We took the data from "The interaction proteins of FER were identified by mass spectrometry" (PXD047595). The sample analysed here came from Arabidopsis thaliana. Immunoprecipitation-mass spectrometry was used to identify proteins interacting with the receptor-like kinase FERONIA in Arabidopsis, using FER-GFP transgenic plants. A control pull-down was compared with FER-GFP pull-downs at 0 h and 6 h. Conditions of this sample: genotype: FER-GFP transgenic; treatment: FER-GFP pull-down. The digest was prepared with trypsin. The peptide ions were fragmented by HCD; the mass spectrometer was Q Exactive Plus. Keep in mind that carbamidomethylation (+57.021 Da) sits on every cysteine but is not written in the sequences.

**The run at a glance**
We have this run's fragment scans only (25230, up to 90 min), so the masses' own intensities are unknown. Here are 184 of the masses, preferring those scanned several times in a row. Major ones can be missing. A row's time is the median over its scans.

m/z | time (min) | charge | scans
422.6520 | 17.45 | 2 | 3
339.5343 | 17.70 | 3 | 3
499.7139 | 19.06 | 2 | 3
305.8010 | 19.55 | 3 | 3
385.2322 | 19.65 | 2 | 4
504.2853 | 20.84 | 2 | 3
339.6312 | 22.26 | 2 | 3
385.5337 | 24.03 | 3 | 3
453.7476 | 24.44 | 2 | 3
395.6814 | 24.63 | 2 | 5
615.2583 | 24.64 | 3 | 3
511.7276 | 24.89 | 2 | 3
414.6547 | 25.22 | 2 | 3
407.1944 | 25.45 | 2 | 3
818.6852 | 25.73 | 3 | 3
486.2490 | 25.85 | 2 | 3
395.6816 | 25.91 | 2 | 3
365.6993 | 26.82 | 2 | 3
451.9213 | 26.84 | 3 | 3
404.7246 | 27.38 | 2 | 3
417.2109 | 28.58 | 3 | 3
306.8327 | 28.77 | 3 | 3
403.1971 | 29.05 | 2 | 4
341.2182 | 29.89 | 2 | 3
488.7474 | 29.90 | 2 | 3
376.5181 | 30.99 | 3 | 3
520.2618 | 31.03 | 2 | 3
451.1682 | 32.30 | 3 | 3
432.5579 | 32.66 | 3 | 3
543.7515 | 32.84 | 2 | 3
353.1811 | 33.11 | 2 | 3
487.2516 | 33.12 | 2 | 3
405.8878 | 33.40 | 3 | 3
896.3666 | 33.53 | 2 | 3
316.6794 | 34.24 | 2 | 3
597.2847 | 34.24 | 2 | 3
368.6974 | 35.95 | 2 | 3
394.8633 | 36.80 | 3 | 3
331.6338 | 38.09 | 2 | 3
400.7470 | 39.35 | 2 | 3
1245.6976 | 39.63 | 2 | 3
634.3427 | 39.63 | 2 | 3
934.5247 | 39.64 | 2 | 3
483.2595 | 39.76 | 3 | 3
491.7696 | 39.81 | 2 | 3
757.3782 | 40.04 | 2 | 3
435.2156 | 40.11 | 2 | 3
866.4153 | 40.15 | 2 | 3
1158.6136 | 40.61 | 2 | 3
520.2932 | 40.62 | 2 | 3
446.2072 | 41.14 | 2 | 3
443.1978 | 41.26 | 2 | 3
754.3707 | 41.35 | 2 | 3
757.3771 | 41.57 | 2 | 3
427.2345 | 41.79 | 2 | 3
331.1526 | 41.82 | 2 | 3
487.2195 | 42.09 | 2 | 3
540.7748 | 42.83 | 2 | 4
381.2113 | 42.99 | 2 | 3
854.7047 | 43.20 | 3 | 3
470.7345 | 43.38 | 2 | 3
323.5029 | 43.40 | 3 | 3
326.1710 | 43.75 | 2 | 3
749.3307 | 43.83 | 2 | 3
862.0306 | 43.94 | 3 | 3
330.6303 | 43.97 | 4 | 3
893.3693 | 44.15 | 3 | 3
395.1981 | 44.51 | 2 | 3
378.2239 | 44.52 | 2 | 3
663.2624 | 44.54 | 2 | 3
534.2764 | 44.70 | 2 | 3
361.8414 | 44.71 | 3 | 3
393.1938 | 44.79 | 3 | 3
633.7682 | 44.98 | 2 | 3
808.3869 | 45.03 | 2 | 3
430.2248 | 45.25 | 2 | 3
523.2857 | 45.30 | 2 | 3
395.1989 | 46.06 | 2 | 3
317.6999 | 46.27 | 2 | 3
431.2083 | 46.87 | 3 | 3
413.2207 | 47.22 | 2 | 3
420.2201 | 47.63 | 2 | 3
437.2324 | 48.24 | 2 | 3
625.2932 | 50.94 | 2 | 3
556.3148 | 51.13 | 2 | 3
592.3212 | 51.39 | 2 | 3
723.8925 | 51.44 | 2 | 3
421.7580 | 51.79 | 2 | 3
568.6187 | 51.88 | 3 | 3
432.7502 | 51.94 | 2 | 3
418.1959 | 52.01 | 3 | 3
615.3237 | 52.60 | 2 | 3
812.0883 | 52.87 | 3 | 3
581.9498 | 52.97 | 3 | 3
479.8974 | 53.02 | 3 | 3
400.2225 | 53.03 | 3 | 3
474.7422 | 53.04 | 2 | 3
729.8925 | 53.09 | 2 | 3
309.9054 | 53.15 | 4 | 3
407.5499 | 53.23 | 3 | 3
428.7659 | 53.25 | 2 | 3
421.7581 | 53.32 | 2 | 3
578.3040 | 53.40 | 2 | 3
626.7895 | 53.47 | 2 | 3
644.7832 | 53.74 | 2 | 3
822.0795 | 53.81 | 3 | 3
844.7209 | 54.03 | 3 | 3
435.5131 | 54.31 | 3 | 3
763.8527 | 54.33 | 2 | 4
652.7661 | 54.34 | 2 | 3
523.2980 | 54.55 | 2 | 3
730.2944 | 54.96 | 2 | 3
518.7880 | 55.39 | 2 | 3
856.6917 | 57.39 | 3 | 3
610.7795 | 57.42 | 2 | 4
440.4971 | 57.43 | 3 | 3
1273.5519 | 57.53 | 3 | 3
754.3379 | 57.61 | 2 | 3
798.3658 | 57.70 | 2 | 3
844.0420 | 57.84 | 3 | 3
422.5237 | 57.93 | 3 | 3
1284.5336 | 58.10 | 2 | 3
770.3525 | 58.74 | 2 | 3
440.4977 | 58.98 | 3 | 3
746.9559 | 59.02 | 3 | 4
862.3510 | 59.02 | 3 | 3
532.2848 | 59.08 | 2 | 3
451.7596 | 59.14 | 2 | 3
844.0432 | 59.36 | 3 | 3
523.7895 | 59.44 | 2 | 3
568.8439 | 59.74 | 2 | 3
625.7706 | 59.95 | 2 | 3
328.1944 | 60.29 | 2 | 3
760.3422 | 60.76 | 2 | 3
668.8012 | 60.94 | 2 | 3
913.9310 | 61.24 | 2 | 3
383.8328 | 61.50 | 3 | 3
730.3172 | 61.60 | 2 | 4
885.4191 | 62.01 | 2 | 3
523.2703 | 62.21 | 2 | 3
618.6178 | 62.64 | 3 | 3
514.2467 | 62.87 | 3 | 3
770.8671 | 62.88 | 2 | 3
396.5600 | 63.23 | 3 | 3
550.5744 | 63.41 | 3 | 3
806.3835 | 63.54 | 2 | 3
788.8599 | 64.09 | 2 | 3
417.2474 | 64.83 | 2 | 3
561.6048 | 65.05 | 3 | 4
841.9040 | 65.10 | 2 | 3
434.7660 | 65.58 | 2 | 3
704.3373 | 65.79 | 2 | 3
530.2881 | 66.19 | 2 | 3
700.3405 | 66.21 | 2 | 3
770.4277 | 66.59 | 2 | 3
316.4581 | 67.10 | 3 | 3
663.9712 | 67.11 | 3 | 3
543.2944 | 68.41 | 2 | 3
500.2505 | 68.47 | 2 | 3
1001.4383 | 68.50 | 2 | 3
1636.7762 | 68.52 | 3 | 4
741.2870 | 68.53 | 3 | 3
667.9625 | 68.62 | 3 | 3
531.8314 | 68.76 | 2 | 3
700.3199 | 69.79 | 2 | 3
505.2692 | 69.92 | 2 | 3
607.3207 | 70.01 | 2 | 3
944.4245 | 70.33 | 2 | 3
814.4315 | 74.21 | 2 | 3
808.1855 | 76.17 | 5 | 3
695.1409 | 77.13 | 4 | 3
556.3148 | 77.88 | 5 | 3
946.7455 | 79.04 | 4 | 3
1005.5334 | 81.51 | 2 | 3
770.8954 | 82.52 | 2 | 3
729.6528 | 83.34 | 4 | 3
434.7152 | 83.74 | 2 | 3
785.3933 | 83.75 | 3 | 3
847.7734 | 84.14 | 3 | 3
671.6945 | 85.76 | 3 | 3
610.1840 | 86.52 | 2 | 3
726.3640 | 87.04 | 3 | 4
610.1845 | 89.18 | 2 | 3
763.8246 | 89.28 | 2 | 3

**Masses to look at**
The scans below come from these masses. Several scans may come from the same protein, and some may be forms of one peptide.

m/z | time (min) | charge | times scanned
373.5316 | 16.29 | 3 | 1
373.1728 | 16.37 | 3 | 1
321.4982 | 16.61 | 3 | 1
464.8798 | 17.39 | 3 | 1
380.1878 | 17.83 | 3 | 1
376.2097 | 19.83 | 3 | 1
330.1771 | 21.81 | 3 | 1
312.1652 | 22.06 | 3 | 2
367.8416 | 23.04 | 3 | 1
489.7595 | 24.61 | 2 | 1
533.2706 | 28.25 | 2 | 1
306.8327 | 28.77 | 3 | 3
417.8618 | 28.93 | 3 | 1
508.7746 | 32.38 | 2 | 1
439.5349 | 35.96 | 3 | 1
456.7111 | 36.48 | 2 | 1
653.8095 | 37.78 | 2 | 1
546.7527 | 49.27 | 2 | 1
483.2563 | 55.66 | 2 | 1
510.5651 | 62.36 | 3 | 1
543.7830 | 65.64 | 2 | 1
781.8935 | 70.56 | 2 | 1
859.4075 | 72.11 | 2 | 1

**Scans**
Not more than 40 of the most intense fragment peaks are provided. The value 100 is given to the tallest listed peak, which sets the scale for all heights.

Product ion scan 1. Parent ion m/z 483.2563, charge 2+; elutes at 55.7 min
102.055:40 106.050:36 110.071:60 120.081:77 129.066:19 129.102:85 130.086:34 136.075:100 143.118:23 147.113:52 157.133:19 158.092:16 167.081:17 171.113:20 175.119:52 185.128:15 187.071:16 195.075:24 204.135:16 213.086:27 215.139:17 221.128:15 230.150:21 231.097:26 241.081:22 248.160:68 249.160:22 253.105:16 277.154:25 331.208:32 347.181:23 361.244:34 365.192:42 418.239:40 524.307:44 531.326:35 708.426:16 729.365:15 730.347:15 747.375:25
Call: ADTFIVSGR (95%)
Peak annotations: y1 +R 175.119, y4 +VSG 418.239, y5 +I 531.326, b2 +AD 187.071, y1-NH3 158.092, imm. F 120.081

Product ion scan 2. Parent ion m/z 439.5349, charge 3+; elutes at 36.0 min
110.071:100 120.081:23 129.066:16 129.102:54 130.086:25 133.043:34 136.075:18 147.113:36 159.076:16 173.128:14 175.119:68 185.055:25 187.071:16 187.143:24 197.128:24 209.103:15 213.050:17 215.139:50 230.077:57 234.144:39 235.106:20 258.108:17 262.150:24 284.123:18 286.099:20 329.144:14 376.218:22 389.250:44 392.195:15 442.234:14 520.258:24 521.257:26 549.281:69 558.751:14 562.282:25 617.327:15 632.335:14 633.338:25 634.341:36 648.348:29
Call: CSDAHAIADAASK (99%)
Peak annotations: y1 +K 147.113, y2 +S 234.144, y4 +AA 376.218, y6 +AD 562.282, y9 2+ +HAI 442.234, b5 2+ 286.099, y1-H2O 129.102, y1-NH3 130.086, a1 133.043, ADA internal 258.108, ADAA internal 329.144, imm. H 110.071

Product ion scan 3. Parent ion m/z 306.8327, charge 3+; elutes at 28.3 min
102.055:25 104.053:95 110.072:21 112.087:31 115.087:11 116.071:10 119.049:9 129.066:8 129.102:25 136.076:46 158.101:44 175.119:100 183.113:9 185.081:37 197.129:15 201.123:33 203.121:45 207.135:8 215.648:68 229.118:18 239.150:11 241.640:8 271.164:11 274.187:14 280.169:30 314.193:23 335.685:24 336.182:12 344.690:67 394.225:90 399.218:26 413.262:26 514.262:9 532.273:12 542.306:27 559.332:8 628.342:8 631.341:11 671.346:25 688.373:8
Call: MVEEVRR (99%)
Peak annotations: y1 +R 175.119, y3 2+ +VR 215.648, y4 +E 559.332, y4 2+ 280.169, y5 +E 688.373, y5 2+ 344.690, y6 2+ +V 394.225, y2-NH3 314.193, y3-NH3 413.262, y3-NH3 2+ 207.135, y4-NH3 542.306, y4-H2O 2+ 271.164, y5-NH3 671.346, y5-H2O 2+ 335.685, a2 203.121, VE-CO internal 201.123, VE internal 229.118, EEVR internal 514.262, imm. E 102.055, imm. M 104.053, imm. R-NH3 112.087

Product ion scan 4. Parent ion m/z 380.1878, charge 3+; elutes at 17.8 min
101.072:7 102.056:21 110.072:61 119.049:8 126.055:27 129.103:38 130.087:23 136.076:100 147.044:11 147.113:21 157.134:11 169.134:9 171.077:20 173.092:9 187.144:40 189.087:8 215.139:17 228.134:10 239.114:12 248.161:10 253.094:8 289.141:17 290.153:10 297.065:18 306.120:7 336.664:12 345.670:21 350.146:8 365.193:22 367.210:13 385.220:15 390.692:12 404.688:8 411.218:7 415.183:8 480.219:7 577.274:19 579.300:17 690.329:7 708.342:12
Call: ESTLEGHHTK (99%)
Peak annotations: y1 +K 147.113, y2 +T 248.161, y3 +H 385.220, y5 +GH 579.300, y5 2+ 290.153, y6 +E 708.342, y7 2+ +L 411.218, y1-H2O 129.103, y1-NH3 130.087, y3-H2O 367.210, y6-H2O 690.329, y6-H2O 2+ 345.670, a1 102.056, a2 189.087, imm. H 110.072

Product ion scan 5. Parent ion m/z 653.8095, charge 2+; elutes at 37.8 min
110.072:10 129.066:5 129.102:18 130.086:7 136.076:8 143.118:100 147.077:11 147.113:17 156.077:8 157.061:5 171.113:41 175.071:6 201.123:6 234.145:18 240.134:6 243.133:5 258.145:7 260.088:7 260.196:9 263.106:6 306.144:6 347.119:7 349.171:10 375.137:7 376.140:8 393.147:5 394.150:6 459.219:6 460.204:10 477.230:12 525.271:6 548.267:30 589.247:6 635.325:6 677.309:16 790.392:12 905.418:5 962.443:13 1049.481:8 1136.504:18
Call: AVSSGDLEAQDSK (99%)
Peak annotations: y1 +K 147.113, y2 +S 234.145, y3 +D 349.171, y4 +Q 477.230, y5 +A 548.267, y6 +E 677.309, y7 +L 790.392, y8 +D 905.418, y9 +G 962.443, y10 +S 1049.481, y11 +S 1136.504, b2 +AV 171.113, b3 +S 258.145, y1-H2O 129.102, y1-NH3 130.086, y4-H2O 459.219, y4-NH3 460.204, b3-H2O 240.134, a2 143.118, SS-CO internal 147.077, SS-H2O internal 157.061, SS internal 175.071, LE internal 243.133, SGD internal 260.088, SSGD internal 347.119

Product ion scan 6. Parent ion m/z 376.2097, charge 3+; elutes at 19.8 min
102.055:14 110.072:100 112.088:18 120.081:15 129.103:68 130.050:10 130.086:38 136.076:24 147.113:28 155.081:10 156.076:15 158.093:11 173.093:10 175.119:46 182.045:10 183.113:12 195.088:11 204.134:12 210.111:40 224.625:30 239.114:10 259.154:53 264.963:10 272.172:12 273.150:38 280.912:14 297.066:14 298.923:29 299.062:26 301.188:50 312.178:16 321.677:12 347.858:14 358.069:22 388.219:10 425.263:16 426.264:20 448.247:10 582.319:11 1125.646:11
Call: GHRPPPPSPGK (99%)
Peak annotations: y1 +K 147.113, y2 +G 204.134, y3 +P 301.188, y4 +S 388.219, y6 +PP 582.319, b2 +GH 195.088, b4 2+ +RP 224.625, b5 2+ +P 273.150, b6 2+ +P 321.677, y1-H2O 129.103, y1-NH3 130.086, imm. H 110.072, imm. R-NH3 112.088

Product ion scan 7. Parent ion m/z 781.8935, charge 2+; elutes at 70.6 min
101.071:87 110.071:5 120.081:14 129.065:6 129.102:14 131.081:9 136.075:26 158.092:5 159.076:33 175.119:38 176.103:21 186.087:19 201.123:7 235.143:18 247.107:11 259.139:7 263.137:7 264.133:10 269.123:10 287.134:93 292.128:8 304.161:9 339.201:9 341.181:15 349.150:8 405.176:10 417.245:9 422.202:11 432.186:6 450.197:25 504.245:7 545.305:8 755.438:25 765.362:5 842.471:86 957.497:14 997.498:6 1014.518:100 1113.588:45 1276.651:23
Call: TGQYVGDSPLQLER (99%)
Peak annotations: y1 +R 175.119, y2 +E 304.161, y3 +L 417.245, y4 +Q 545.305, y6 +PL 755.438, y7 +S 842.471, y8 +D 957.497, y9 +G 1014.518, y10 +V 1113.588, y11 +Y 1276.651, b2 +TG 159.076, b3 +Q 287.134, b4 +Y 450.197, y1-NH3 158.092, y9-NH3 997.498, b3-H2O 269.123, b4-H2O 432.186, a2 131.081, a3 259.139, a4 422.202, GQ internal 186.087, YV-CO internal 235.143, YV internal 263.137, QY-CO internal 264.133, QY internal 292.128, PLQ internal 339.201, GQY internal 349.150, imm. Q 101.071, imm. Y 136.075

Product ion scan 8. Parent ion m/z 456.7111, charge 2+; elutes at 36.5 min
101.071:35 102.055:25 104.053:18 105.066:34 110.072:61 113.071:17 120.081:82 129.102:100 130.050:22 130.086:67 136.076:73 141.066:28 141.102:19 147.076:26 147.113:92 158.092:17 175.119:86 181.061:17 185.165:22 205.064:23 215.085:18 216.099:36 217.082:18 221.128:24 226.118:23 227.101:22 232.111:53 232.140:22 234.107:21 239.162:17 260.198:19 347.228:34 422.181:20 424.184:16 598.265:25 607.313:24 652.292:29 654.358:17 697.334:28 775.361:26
Call: M[+15.9949]GTMESLK (99%)
Peak annotations: y1 +K 147.113, y2 +L 260.198, y3 +S 347.228, y5 +ME 607.313, b2 +M[+15.9949]G 205.064, y1-H2O 129.102, y1-NH3 130.086, b2-CH4SO 141.066, imm. E 102.055, imm. M 104.053

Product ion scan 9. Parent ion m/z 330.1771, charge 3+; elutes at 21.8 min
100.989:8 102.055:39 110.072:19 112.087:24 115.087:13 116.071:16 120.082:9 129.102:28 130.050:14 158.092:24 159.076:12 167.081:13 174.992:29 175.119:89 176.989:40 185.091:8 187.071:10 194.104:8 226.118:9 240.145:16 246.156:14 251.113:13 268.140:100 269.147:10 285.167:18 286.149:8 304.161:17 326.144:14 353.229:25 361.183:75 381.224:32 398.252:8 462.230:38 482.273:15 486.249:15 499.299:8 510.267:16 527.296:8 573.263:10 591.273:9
Call: QRLETGER (99%)
Peak annotations: y1 +R 175.119, y2 +E 304.161, y3 +G 361.183, y4 +T 462.230, y5 +E 591.273, b2 +QR 285.167, b3 +L 398.252, b4 +E 527.296, y1-NH3 158.092, y2-H2O 286.149, y5-H2O 573.263, b2-NH3 268.140, b3-NH3 381.224, b4-NH3 510.267, a4 499.299, TG internal 159.076, GE internal 187.071, imm. E 102.055, imm. R-NH3 112.087

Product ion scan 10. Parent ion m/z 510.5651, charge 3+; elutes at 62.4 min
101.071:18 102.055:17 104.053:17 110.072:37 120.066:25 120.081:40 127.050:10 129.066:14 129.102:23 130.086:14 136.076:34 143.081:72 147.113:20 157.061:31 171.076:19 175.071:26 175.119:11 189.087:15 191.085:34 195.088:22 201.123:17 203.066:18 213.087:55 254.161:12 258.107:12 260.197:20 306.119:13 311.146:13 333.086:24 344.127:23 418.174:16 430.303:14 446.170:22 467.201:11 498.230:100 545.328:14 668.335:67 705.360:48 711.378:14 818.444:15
Call: RPEDIGAGDQGHMF (45%)
Peak annotations: b2 +RP 254.161, b4 +ED 498.230, b6 +IG 668.335, imm. Q 101.071, imm. E 102.055, imm. M 104.053, imm. H 110.072, imm. F 120.081

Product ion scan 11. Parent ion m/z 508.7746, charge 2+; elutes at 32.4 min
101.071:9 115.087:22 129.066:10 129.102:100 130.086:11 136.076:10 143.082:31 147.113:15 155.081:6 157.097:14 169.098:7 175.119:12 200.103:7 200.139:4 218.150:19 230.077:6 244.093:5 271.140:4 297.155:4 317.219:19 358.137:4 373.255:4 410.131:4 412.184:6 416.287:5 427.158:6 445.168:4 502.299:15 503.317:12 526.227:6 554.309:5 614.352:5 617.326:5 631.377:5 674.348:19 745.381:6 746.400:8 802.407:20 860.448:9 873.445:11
Call: GVNDQSVVAK (99%)
Peak annotations: y1 +K 147.113, y2 +A 218.150, y3 +V 317.219, y4 +V 416.287, y5 +S 503.317, y6 +Q 631.377, y7 +D 746.400, y8 +N 860.448, b2 +GV 157.097, b3 +N 271.140, y1-NH3 130.086, y2-H2O 200.139, y6-NH3 614.352, a2 129.102, ND internal 230.077, DQ internal 244.093, NDQ internal 358.137, NDQS internal 445.168, imm. Q 101.071

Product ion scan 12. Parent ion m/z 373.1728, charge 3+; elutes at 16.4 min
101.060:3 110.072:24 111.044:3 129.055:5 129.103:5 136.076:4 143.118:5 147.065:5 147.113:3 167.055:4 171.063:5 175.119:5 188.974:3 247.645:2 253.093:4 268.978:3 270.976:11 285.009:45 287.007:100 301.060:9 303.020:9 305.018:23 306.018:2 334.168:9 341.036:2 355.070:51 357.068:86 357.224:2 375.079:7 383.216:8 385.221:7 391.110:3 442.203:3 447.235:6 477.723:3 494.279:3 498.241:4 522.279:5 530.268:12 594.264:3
Call: VATDHM[+15.9949]GQSR (90%)
Peak annotations: y1 +R 175.119, y4 +GQS 447.235, y5 +M[+15.9949] 594.264, y5-CH4SO 530.268, a2 143.118, imm. H 110.072
Further peaks fit a co-eluting peptide: RVEHVDHAR (3+, m/z 373.53): y3 383.216, b3 385.221, y4 498.241, b4 522.279

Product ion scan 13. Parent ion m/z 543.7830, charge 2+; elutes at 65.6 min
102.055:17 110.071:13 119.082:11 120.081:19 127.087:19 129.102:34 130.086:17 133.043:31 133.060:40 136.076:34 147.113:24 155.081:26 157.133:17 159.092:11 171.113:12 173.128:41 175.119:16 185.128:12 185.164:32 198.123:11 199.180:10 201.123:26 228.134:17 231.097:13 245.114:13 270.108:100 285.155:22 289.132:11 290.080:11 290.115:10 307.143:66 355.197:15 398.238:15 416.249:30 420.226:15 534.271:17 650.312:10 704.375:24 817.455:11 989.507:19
Call: PGDLGLNICK (99%)
Peak annotations: y1 +K 147.113, y2 +C 307.143, y3 +I 420.226, y4 +N 534.271, y6 +GL 704.375, y7 +L 817.455, y9 +GD 989.507, b2 +PG 155.081, b3 +D 270.108, y1-H2O 129.102, y1-NH3 130.086, y2-H2O 289.132, y2-NH3 290.115, b7-NH3 650.312, a2 127.087, LG internal 171.113, LN internal 228.134, GLN internal 285.155, LGLN internal 398.238, imm. C(cam) 133.043

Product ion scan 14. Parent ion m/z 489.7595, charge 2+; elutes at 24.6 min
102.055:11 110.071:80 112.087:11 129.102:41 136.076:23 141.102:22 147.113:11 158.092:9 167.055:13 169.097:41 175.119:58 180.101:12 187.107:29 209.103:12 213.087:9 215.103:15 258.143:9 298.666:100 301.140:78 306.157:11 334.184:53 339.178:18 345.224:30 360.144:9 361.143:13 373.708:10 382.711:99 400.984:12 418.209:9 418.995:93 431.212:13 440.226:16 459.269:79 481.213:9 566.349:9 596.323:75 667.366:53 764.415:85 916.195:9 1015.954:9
Call: VDPAHNAVR (99%)
Peak annotations: y1 +R 175.119, y3 +AV 345.224, y4 +N 459.269, y5 +H 596.323, y5 2+ 298.666, y6 +A 667.366, y6 2+ 334.184, y7 +P 764.415, y7 2+ 382.711, y8 2+ +D 440.226, b2 +VD 215.103, y1-NH3 158.092, a2 187.107, PA-CO internal 141.102, PA internal 169.097, AH internal 209.103, DP internal 213.087, PAH internal 306.157, imm. H 110.071, imm. R-NH3 112.087

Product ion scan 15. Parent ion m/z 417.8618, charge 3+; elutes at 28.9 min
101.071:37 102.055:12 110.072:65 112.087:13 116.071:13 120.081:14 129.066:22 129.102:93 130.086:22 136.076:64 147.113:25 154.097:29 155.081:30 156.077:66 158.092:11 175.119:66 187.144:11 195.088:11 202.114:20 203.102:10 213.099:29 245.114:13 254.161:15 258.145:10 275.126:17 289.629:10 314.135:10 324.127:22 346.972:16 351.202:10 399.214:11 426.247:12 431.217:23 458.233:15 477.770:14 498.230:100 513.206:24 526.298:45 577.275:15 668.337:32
Call: RPEDIGAGDQGH (99%)
Peak annotations: y1 +H 156.077, y2 +G 213.099, y5 +GDQ 513.206, b2 +RP 254.161, b4 +ED 498.230, b6 +IG 668.337, y2-H2O 195.088, y3-NH3 324.127, imm. Q 101.071, imm. E 102.055, imm. H 110.072, imm. R-NH3 112.087

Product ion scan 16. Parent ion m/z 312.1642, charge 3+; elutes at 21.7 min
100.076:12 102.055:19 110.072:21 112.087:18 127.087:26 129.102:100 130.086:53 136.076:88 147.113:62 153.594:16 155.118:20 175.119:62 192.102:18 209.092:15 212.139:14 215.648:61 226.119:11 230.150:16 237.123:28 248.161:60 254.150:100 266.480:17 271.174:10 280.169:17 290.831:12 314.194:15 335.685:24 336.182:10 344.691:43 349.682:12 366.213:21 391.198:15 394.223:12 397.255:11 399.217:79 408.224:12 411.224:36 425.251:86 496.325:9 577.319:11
Relative to scan 3, the neutral mass is about 15.99 Da heavier. Shared peaks include scan 3's y1, y3 2+, y4 2+, y5 2+ and y6 2+.
Call: M[+15.9949]VEEVRR (99%)
Peak annotations: y1 +R 175.119, y3 2+ +VR 215.648, y4 2+ +E 280.169, y5 2+ +E 344.691, y6 2+ +V 394.223, y2-NH3 314.194, y5-H2O 2+ 335.685, precursor-CH4SO 3+ 290.831, imm. E 102.055, imm. R-NH3 112.087

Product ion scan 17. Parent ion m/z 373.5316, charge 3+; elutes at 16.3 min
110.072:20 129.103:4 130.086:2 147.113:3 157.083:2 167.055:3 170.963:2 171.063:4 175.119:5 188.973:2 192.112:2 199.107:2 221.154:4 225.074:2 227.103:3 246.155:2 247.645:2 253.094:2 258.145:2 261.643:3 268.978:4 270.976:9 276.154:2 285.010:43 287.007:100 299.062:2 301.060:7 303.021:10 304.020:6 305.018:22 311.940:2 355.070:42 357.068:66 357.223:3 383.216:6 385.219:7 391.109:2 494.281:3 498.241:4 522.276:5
Call: RVEHVDHAR (90%)
Peak annotations: y1 +R 175.119, y2 +A 246.155, y3 +H 383.216, y3 2+ 192.112, y4 +D 498.241, b3 +RVE 385.219, b4 +H 522.276, b4 2+ 261.643, a3 357.223, a4 494.281, imm. H 110.072

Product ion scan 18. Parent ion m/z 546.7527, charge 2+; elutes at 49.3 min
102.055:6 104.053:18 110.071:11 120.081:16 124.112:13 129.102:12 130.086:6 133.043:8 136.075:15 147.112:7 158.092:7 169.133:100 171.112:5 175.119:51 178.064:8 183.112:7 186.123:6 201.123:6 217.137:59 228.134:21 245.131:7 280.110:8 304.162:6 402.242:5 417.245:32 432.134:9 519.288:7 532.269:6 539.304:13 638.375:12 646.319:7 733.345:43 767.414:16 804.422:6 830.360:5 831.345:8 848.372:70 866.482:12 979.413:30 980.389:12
Call: IMDSNDLER (99%)
Peak annotations: y1 +R 175.119, y2 +E 304.162, y3 +L 417.245, y4 +D 532.269, y5 +N 646.319, y6 +S 733.345, y7 +D 848.372, y8 +M 979.413, b2 +IM 245.131, y1-NH3 158.092, y7-H2O 830.360, y7-NH3 831.345, a2 217.137, DSND internal 432.134, imm. E 102.055, imm. M 104.053
Further peaks fit a co-eluting peptide: INVEVHNIR (2+, m/z 547.31): b2 228.134, y4 539.304, y5 638.375, y6 767.414, y7 866.482

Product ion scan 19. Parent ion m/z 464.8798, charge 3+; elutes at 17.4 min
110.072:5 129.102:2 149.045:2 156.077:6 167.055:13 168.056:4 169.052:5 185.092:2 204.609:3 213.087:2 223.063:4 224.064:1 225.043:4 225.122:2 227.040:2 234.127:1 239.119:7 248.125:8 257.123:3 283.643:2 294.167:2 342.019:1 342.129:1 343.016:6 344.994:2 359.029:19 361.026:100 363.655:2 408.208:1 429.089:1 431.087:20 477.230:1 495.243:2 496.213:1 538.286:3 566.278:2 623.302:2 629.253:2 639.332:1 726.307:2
Call: RHNSATPDEQTH (99%)
Peak annotations: y1 +H 156.077, y2 +T 257.123, y5 +DEQ 629.253, y6 +P 726.307, y6 2+ 363.655, b2 +RH 294.167, b3 +N 408.208, b3 2+ 204.609, b4 +S 495.243, b4 2+ 248.125, b5 +A 566.278, b5 2+ 283.643, y4-H2O 496.213, b4-H2O 477.230, b4-H2O 2+ 239.119, a5 538.286, imm. H 110.072

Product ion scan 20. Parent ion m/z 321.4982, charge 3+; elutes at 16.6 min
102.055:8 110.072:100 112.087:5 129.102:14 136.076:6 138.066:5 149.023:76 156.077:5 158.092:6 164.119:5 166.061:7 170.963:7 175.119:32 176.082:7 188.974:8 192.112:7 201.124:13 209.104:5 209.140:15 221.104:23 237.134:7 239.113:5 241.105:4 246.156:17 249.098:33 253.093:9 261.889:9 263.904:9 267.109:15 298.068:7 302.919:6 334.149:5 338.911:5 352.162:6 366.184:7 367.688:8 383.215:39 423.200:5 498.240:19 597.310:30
Relative to scan 17, this peptide measures about 156.10 Da lighter. The peaks in common include that scan's y1, y2, y3, y3 2+ and y4.
Call: VEHVDHAR (99%)
Peak annotations: y1 +R 175.119, y2 +A 246.156, y3 +H 383.215, y3 2+ 192.112, y4 +D 498.240, y5 +V 597.310, y6 2+ +H 367.688, y1-NH3 158.092, y7-H2O 2+ 423.200, a2 201.124, HA internal 209.104, HV-CO internal 209.140, HV internal 237.134, EH-CO internal 239.113, EH-H2O internal 249.098, DH internal 253.093, EH internal 267.109, HVD internal 352.162, imm. E 102.055, imm. H 110.072, imm. R-NH3 112.087

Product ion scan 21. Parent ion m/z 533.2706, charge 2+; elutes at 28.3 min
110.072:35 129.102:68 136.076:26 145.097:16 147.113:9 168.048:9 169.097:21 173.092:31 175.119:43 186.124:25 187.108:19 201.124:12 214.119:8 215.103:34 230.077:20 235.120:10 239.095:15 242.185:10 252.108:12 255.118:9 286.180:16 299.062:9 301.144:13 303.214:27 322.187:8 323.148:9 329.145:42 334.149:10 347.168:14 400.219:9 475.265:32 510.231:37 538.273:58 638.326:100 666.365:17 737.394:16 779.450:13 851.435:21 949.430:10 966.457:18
Call: VDNVYGDRK (99%)
Peak annotations: y1 +K 147.113, y2 +R 303.214, y4 +GD 475.265, y5 +Y 638.326, y6 +V 737.394, y7 +N 851.435, y8 +D 966.457, b2 +VD 215.103, b3 +N 329.145, y1-H2O 129.102, y8-NH3 949.430, a2 187.108, imm. Y 136.076

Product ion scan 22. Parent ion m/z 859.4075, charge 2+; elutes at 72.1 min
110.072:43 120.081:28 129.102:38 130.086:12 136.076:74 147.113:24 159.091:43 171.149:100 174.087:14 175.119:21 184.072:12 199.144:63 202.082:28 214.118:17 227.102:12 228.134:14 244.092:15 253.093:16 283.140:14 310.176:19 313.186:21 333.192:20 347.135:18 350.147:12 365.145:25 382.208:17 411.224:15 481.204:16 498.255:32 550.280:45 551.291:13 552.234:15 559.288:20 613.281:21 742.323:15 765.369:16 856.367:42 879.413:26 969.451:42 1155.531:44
Call: VVNSYWLNEDSTYK (99%)
Peak annotations: y1 +K 147.113, y2 +Y 310.176, y3 +T 411.224, y4 +S 498.255, y5 +D 613.281, y6 +E 742.323, y7 +N 856.367, y8 +L 969.451, y9 +W 1155.531, b2 +VV 199.144, b3 +N 313.186, y1-H2O 129.102, y1-NH3 130.086, b4-H2O 382.208, a2 171.149, NS-CO internal 174.087, NS-H2O internal 184.072, NS internal 202.082, VN internal 214.118, LN internal 228.134, NE internal 244.092, NSY-H2O internal 347.135, YW internal 350.147, NSY internal 365.145, imm. Y 136.076, imm. W 159.091

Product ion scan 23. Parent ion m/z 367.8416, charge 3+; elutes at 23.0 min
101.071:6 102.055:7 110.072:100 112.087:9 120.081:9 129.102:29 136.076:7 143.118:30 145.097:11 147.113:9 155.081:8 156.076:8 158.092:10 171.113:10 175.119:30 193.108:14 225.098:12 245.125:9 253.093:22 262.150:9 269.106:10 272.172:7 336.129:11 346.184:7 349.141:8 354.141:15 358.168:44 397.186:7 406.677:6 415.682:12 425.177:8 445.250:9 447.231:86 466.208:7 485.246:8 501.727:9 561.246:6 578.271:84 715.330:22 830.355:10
Relative to scan 12, this peptide measures about 15.99 Da lighter. The peaks in common include that scan's y1 and y4. Moved by the same mass: scan 12's y5 to 578.271.
Call: VATDHMGQSR (99%)
Peak annotations: y1 +R 175.119, y2 +S 262.150, y4 +GQ 447.231, y5 +M 578.271, y6 +H 715.330, y6 2+ 358.168, y7 +D 830.355, y7 2+ 415.682, y8 2+ +T 466.208, y9 2+ +A 501.727, b2 +VA 171.113, y1-NH3 158.092, y2-NH3 245.125, y5-NH3 561.246, y7-H2O 2+ 406.677, a2 143.118, DH-CO internal 225.098, DH internal 253.093, HM internal 269.106, TDH-H2O internal 336.129, TDH internal 354.141, ATDH internal 425.177, imm. Q 101.071, imm. H 110.072, imm. R-NH3 112.087

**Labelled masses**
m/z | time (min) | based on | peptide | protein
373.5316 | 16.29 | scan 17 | RVEHVDHAR | MDAR5 (or a close relative)
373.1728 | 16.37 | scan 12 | VATDHM[+15.9949]GQSR | PAB4
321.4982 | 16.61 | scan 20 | VEHVDHAR | MDAR5 (or a close relative)
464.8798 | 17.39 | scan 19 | RHNSATPDEQTH | GLDP1
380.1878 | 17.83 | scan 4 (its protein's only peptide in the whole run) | ESTLEGHHTK | COX3 (rests on one peptide)
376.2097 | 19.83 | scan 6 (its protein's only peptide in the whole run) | GHRPPPPSPGK | GPAT4 (rests on one peptide)
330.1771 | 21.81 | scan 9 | QRLETGER | TIC110
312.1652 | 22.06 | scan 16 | M[+15.9949]VEEVRR | AVP1
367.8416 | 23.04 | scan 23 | VATDHMGQSR | PAB4
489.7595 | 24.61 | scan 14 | VDPAHNAVR | RPL15A (or a close relative)
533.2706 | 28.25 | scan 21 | VDNVYGDRK | GLDP1
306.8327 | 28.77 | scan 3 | MVEEVRR | AVP1
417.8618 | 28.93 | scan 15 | RPEDIGAGDQGH | SAM2
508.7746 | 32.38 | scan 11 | GVNDQSVVAK | AVP1
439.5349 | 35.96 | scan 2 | CSDAHAIADAASK | GLDP1
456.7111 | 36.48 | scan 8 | M[+15.9949]GTMESLK | AATP1 (or a close relative)
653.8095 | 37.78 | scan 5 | AVSSGDLEAQDSK | TIC110
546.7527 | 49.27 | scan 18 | IMDSNDLER | SVR3
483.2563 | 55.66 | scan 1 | ADTFIVSGR | SVR3
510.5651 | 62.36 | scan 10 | RPEDIGAGDQGHMF (only a guess) | SAM2, if the peptide is right
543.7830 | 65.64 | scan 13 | PGDLGLNICK | SVR3
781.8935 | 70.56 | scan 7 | TGQYVGDSPLQLER | TUBB4
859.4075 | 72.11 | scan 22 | VVNSYWLNEDSTYK | RPL15A (or a close relative)

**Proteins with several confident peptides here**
- Scans 1, 13 and 18: 3 peptides of Putative elongation factor TypA-like SVR3, chloroplastic (SVR3, F4K410). These scans cover residues 119-127, 430-438 and 607-616 of its 675 residues.
- Scans 2, 19 and 21: 3 peptides of Glycine dehydrogenase (decarboxylating) 1, mitochondrial (GLDP1, Q94B78). These scans cover residues 82-93, 463-475 and 1011-1019 of its 1037 residues.
- Scans 3, 11 and 16: 2 peptides of Pyrophosphate-energized vacuolar membrane proton pump 1 (AVP1, P31414). These scans cover residues 68-77 and 608-614 of its 770 residues.
- Scans 5 and 9: 2 peptides of Protein TIC110, chloroplastic (TIC110, Q8LPR9). These scans cover residues 244-251 and 481-493 of its 1016 residues.
- Scans 14 and 22: 2 peptides of Large ribosomal subunit protein eL15z (RPL15A, O23515). These scans cover residues 115-128 and 135-143 of its 204 residues. Each could also come from a close relative.
- Scans 17 and 20: 2 peptides of Monodehydroascorbate reductase, chloroplastic/mitochondrial (MDAR5, P92947). These scans cover residues 365-373 of its 493 residues. Each could also come from a close relative.